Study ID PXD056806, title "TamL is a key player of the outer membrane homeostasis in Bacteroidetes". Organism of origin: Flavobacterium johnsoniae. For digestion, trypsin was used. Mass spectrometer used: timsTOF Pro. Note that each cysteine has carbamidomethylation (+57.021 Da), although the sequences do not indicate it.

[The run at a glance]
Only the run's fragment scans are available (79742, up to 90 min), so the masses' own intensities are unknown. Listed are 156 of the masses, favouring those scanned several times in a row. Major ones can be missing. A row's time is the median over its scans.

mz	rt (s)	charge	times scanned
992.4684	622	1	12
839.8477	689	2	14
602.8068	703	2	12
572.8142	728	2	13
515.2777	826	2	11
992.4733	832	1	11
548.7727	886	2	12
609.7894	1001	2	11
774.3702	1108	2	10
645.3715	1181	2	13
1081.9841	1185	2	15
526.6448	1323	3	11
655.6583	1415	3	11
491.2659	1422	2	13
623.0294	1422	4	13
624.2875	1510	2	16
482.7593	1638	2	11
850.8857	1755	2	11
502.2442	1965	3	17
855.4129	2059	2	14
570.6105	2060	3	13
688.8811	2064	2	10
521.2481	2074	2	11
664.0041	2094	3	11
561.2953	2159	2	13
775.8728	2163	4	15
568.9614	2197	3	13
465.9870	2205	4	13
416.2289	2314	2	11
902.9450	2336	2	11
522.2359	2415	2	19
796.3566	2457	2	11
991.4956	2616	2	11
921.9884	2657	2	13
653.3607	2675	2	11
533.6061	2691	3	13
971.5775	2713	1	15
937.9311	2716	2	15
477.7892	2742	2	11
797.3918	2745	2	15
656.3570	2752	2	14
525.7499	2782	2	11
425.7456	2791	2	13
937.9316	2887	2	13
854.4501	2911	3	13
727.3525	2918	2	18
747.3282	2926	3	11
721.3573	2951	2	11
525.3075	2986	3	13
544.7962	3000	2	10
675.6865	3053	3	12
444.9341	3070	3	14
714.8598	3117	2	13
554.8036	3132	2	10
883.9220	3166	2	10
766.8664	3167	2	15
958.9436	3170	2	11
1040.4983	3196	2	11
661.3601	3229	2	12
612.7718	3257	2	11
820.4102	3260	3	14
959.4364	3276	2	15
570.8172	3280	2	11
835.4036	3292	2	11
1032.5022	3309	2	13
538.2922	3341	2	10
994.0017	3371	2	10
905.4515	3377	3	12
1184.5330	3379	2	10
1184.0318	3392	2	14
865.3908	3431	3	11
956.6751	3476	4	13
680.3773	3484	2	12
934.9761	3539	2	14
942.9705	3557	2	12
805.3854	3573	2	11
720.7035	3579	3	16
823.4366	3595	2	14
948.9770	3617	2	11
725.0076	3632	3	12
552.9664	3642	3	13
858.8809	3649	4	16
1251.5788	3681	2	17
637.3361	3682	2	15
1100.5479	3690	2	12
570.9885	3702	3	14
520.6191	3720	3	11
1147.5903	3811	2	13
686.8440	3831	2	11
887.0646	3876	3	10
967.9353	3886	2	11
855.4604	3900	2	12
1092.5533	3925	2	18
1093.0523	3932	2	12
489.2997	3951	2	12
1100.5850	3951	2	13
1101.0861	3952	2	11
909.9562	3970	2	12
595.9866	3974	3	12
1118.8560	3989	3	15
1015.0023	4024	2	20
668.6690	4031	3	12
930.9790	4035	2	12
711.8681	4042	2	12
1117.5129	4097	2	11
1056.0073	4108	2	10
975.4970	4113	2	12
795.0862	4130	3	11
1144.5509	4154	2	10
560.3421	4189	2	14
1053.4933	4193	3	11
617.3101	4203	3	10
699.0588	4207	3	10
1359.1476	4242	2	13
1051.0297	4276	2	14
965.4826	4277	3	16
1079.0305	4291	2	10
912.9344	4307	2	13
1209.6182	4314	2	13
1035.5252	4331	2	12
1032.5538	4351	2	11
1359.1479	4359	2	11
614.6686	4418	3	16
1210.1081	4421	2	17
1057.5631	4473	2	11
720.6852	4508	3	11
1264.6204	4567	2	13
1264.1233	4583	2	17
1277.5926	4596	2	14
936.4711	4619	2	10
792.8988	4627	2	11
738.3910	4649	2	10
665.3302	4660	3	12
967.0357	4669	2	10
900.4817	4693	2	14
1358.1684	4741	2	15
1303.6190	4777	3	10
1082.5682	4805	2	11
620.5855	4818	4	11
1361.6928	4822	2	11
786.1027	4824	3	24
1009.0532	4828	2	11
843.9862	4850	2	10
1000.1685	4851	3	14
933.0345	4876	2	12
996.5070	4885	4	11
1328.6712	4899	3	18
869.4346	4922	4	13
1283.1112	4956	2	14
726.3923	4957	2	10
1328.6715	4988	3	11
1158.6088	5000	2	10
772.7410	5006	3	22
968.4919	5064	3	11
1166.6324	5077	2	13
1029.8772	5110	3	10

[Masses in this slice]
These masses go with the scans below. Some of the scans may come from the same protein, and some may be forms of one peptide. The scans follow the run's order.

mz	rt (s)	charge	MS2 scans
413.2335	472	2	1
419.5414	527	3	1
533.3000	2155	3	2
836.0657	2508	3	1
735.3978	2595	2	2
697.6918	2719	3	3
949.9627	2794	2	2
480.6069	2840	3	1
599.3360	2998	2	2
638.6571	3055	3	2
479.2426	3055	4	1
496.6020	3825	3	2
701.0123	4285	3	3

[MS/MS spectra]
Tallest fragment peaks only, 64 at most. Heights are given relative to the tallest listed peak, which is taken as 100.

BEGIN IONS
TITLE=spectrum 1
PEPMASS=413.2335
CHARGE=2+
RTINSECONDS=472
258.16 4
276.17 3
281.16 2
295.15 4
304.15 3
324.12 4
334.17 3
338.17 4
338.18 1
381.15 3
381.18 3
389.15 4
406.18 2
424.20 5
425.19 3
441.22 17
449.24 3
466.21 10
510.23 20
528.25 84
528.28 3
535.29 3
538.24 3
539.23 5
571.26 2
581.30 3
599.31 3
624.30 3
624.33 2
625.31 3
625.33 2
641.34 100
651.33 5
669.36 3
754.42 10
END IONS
Match: AILSHER
Probability correct: 99%
Runners-up: none close
Protein: asparagine synthase (glutamine-hydrolyzing) (SAMN05444388_10610, A0A1M5PQH6)
Matched peaks:
internal-LSH	338.18
y3-NH3	424.20
y3	441.22
y4-H2O	510.23
y4	528.25
y5-NH3	624.30
y5	641.34
y6	754.42

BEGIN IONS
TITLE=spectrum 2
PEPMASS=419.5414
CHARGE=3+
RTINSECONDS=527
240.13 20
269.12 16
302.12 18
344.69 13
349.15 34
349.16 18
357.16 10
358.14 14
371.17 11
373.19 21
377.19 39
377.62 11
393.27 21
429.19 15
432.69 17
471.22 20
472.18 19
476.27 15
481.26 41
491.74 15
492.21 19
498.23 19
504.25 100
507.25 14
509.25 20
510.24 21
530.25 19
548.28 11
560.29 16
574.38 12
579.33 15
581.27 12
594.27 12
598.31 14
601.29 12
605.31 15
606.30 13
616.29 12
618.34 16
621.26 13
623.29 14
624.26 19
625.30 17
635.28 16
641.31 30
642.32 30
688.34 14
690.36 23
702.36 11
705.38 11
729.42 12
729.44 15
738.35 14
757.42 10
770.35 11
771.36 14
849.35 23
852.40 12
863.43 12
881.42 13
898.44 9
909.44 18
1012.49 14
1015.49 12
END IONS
Match: MINKEHPMEK
Probability correct: 99%
Runners-up: none close
Protein: asparagine synthase (glutamine-hydrolyzing) (SAMN05444388_10610, A0A1M5PQH6)
Matched peaks:
internal-PME	358.14
b6++	377.19
y4	504.25
b5-H2O	598.31
y5-H2O	623.29
y5	641.31
y6	770.35
y7-NH3	881.42
y7	898.44
y8	1012.49

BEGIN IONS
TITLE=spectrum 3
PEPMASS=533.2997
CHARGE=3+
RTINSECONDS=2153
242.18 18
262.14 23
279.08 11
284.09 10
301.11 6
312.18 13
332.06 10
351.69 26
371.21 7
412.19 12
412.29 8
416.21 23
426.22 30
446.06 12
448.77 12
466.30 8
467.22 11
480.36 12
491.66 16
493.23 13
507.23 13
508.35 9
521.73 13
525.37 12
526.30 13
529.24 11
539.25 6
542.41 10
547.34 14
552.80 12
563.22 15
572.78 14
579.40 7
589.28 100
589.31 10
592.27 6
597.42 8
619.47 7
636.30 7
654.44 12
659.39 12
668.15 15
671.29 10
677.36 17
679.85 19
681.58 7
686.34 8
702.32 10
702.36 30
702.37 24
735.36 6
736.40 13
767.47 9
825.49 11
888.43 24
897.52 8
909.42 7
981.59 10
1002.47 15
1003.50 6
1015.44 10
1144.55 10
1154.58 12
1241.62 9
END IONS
Match: KLVLAANGEIYNHR
Probability correct: 99%
Runners-up: none close
Protein: asparagine synthase (glutamine-hydrolyzing) (SAMN05444388_10610, A0A1M5PQH6)
Matched peaks:
b2	242.18
internal-NGE	301.11
y2	312.18
y5++	351.69
y6++	416.21
y3	426.22
b9++	448.77
y8-NH3++	493.23
b5-NH3	508.35
b5	525.37
y10++	572.78
b6-NH3	579.40
y4	589.28
y5	702.37
b8	767.47
y7	888.43
y8	1002.47
y10	1144.55

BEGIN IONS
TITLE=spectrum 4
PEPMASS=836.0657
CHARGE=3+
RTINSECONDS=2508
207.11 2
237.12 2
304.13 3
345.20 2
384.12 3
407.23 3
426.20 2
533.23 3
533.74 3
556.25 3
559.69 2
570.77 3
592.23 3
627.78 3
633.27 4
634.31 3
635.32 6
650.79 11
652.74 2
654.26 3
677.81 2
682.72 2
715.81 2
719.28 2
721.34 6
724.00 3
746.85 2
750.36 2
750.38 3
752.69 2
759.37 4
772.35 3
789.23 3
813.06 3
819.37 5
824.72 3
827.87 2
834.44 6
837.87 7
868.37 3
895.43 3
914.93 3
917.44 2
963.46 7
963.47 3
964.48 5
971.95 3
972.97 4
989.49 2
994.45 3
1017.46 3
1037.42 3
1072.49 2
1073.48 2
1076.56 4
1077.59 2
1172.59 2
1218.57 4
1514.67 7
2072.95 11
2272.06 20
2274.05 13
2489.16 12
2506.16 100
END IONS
Match: AYSLENQHQNNMIELSDESKR
Probability correct: 90%
Runners-up: none close
Protein: ABC transporter related (Fjoh_2200, A5FHT7)
Matched peaks:
a2	207.11
b3-H2O	304.13
y5	634.31
b12++	715.81
y6	721.34
b13++	772.35
b14-H2O++	827.87
y7	834.44
y15++	914.93
y8	963.47
y16++	971.95
b17++	994.45
y9	1076.56
y19	2272.06
precursor	2506.16

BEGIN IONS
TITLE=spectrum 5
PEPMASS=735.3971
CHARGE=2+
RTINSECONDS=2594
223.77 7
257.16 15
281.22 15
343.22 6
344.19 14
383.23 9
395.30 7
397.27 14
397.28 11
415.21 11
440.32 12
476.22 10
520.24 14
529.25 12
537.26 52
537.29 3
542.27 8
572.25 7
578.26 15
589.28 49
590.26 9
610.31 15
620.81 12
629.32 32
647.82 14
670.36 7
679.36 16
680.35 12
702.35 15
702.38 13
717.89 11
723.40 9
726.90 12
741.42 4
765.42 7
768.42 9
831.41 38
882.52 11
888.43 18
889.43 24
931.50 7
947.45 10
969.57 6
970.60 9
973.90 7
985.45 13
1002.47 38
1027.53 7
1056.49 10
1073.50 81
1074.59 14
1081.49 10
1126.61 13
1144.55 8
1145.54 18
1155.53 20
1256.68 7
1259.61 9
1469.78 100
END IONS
Against scan 3, this peptide measures about 128.10 Da lighter. Recurring here: that scan's y4, y5, y7, y8 and y10. Moved by the same mass: that scan's b5 to 397.28 (b4 here).
Match: LVLAANGEIYNHR
Probability correct: 99%
Runners-up: none close
Protein: asparagine synthase (glutamine-hydrolyzing) (SAMN05444388_10610, A0A1M5PQH6)
Matched peaks:
b4	397.28
internal-EIYN	520.24
y9++	537.26
y4-NH3	572.25
y4	589.28
y11-NH3++	620.81
y11++	629.32
y5	702.38
b8	768.42
y6	831.41
y7	888.43
y8-NH3	985.45
y8	1002.47
b10-NH3	1027.53
y9-NH3	1056.49
y9	1073.50
y10	1144.55
precursor	1469.78

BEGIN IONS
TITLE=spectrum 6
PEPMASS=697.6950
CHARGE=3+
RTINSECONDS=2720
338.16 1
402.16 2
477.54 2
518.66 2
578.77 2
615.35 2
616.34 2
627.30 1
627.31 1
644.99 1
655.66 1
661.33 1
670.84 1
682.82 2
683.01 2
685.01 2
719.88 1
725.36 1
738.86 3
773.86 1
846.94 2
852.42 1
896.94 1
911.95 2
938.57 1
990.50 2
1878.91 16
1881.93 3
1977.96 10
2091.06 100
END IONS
Match: unidentified

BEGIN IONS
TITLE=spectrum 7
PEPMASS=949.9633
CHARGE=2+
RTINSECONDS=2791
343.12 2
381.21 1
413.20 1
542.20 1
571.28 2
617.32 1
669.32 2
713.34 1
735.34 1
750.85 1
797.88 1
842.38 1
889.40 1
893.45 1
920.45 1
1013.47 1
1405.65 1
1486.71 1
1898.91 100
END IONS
Match: DVTPEDAERYQTIYAK
Probability correct: 90%
Runners-up: none close
Protein: S-adenosylmethionine:tRNA ribosyltransferase-isomerase (queA, A5FMM5)
Matched peaks:
y3	381.21
b4	413.20
y12-NH3++	735.34
b13-H2O++	750.85
b9	1013.47
b12	1405.65
y12	1486.71
precursor	1898.91

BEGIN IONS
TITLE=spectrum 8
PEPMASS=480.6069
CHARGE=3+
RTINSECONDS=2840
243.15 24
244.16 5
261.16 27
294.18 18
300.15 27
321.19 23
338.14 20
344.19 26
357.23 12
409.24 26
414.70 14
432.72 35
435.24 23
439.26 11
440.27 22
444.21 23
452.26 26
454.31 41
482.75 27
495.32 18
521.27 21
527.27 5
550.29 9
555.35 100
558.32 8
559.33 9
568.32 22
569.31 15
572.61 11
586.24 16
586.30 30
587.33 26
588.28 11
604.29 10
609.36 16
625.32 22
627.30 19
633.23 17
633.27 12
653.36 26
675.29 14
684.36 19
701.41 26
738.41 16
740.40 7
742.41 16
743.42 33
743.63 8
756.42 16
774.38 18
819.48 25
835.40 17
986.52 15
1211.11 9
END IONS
Match: NKLTELGETPIPK
Probability correct: 90%
Runners-up: none close
Protein: S-adenosylmethionine:tRNA ribosyltransferase-isomerase (queA, A5FMM5)
Matched peaks:
b2	243.15
y2	244.16
internal-ELG	300.15
internal-TPIP	409.24
b4-H2O	439.26
y4	454.31
y5	555.35
b5-H2O	568.32
b7-H2O	738.41
b7	756.42
b9	986.52

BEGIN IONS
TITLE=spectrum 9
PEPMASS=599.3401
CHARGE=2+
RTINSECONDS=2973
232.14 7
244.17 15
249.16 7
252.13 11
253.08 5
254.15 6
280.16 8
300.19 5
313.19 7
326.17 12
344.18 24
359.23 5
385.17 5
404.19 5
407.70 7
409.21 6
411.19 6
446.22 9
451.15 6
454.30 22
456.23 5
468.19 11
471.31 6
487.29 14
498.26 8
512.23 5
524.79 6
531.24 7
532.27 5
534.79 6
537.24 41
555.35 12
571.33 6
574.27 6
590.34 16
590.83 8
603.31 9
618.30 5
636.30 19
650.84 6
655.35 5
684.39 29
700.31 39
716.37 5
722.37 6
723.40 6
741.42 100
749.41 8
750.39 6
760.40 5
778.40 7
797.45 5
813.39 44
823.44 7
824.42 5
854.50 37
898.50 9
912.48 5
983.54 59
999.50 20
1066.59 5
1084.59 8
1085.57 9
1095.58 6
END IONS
Relative to scan 8, this peptide measures about 242.13 Da lighter. The peaks in common include scan 8's y2, y4 and y5.
Match: LTELGETPIPK
Probability correct: 99%
Runners-up: none close
Protein: S-adenosylmethionine:tRNA ribosyltransferase-isomerase (queA, A5FMM5)
Matched peaks:
y2	244.17
b3-H2O	326.17
b3	344.18
internal-GETP	385.17
y4	454.30
y5	555.35
precursor-H2O++	590.34
precursor-NH3++	590.83
y6	684.39
y7-H2O	723.40
y7	741.42
y8	854.50
y9	983.54
y10-H2O	1066.59
y10	1084.59
Likely also present: LSSVLYASM[+15.9949]GR, charge 2, m/z 600.31; its peaks: y2 232.14, y5 537.24, y6 700.31, y7 813.39, y9 999.50

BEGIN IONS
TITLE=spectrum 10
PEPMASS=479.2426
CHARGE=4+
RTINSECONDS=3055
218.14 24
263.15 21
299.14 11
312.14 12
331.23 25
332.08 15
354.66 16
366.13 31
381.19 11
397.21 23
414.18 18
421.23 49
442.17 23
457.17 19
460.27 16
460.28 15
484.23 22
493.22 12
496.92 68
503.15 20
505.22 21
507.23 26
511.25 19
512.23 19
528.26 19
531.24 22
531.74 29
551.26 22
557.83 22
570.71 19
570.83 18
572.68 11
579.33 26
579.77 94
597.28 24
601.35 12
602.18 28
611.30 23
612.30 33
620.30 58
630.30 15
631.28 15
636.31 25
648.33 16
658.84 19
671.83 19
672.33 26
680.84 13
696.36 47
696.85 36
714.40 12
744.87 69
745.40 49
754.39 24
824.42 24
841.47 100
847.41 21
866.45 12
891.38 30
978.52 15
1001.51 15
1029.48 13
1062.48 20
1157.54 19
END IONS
Match: VYYPGLENHPFHEIAK
Probability correct: 90%
Runners-up: none close
Protein: Cystathionine gamma-lyase (SAMN05444388_109104, A0A1M5S338)
Matched peaks:
y3	331.23
internal-PGLE	397.21
y7++	421.23
y4	460.27
y13+++	496.92
internal-PGLEN	511.25
y5-H2O	579.33
y10++	611.30
y11-H2O++	658.84
y12++	696.36
y13++	744.87
y7-NH3	824.42
y7	841.47
y8	978.52

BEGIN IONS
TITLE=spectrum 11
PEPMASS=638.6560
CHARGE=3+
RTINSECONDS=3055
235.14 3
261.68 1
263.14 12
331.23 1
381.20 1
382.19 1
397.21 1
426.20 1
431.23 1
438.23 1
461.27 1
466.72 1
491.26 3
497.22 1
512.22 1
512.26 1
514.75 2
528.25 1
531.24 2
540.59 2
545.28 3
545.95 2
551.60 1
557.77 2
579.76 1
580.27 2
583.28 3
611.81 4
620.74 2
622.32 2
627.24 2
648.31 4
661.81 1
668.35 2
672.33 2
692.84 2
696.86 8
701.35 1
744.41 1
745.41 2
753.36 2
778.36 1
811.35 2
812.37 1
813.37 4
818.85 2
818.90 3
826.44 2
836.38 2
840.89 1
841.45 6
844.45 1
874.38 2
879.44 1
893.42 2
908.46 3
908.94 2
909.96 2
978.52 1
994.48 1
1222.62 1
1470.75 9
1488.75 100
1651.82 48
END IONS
The same neutral mass as scan 10, in a different charge state and at about the same time. Recurring here: scan 10's y3, y7 and y8.
Match: VYYPGLENHPFHEIAK
Probability correct: 90%
Runners-up: none close
Protein: Cystathionine gamma-lyase (SAMN05444388_109104, A0A1M5S338)
Matched peaks:
a2	235.14
b2	263.14
y3	331.23
internal-PGLE	397.21
b3	426.20
internal-YPGL	431.23
b9-H2O++	528.25
b5	580.27
internal-PGLENH	648.31
y6	744.41
y7	841.45
y8	978.52
y13-H2O	1470.75
y13	1488.75
y14	1651.82

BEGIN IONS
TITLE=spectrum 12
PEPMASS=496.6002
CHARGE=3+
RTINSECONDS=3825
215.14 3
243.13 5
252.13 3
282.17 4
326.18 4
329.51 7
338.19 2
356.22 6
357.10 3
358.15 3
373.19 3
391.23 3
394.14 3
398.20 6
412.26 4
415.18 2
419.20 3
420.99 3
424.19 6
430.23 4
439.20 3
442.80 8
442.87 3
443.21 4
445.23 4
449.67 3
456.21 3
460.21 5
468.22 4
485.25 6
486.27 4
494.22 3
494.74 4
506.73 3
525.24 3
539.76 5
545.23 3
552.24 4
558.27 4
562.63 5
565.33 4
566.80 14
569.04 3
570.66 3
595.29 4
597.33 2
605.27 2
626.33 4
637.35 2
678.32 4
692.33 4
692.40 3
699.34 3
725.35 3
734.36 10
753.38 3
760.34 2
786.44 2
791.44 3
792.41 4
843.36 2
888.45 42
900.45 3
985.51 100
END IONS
Match: IELFPPGHYLSSK
Probability correct: 90%
Runners-up: none close
Protein: asparagine synthase (glutamine-hydrolyzing) (SAMN05444388_10610, A0A1M5PQH6)
Matched peaks:
a2	215.14
b2	243.13
internal-PPG	252.13
b3	356.22
y10++	566.80
y5	597.33
y8	888.45
y9	985.51

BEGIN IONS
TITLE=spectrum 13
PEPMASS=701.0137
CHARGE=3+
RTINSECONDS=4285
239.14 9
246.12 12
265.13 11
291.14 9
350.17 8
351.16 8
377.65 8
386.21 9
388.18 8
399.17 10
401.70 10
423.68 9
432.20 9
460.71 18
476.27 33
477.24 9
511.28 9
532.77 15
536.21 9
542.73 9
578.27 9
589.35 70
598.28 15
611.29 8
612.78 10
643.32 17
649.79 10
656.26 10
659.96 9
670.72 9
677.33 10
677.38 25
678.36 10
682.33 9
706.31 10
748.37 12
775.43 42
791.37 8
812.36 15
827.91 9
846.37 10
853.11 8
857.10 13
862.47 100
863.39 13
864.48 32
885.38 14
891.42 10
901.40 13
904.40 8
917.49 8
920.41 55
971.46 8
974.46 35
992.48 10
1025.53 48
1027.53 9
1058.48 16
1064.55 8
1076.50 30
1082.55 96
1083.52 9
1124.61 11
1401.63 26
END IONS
Match: QKEQFSDGVGYSWIDTLK
Probability correct: 99%
Runners-up: none close
Protein: asparagine synthase (glutamine-hydrolyzing) (SAMN05444388_10610, A0A1M5PQH6)
Matched peaks:
b3	386.21
b7-NH3++	423.68
b7++	432.20
b8++	460.71
y4	476.27
y9-H2O++	532.77
y5	589.35
b11-H2O++	611.29
b5-H2O	643.32
y12++	677.33
b6	748.37
y6	775.43
b7-NH3	846.37
y7	862.47
b7	863.39
b8	920.41
y8	1025.53
b10-H2O	1058.48
y9-H2O	1064.55
b10	1076.50
y9	1082.55

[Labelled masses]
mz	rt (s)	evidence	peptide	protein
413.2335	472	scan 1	AILSHER	asparagine synthase (glutamine-hydrolyzing) (A0A1M5PQH6)
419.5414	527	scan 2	MINKEHPMEK	asparagine synthase (glutamine-hydrolyzing) (A0A1M5PQH6)
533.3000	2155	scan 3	KLVLAANGEIYNHR	asparagine synthase (glutamine-hydrolyzing) (A0A1M5PQH6)
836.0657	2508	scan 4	AYSLENQHQNNMIELSDESKR	ABC transporter related (A5FHT7)
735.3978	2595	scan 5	LVLAANGEIYNHR	asparagine synthase (glutamine-hydrolyzing) (A0A1M5PQH6)
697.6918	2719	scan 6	not assigned	-
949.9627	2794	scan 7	DVTPEDAERYQTIYAK	queA
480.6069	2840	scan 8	NKLTELGETPIPK	queA
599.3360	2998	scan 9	LTELGETPIPK	queA
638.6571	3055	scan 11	VYYPGLENHPFHEIAK	Cystathionine gamma-lyase (A0A1M5S338)
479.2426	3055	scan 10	VYYPGLENHPFHEIAK	Cystathionine gamma-lyase (A0A1M5S338)
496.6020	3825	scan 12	IELFPPGHYLSSK	asparagine synthase (glutamine-hydrolyzing) (A0A1M5PQH6)
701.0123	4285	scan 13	QKEQFSDGVGYSWIDTLK	asparagine synthase (glutamine-hydrolyzing) (A0A1M5PQH6)

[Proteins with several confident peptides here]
- Scans 1, 2, 3, 5, 12 and 13: 6 peptides of asparagine synthase (glutamine-hydrolyzing) (SAMN05444388_10610, A0A1M5PQH6). These scans cover residues 44-50, 69-82, 172-184, 422-431 and 450-467 of its 558 residues.
- Scans 7, 8 and 9: 3 peptides of S-adenosylmethionine:tRNA ribosyltransferase-isomerase (queA, A5FMM5). These scans cover residues 146-158 and 163-178 of its 349 residues.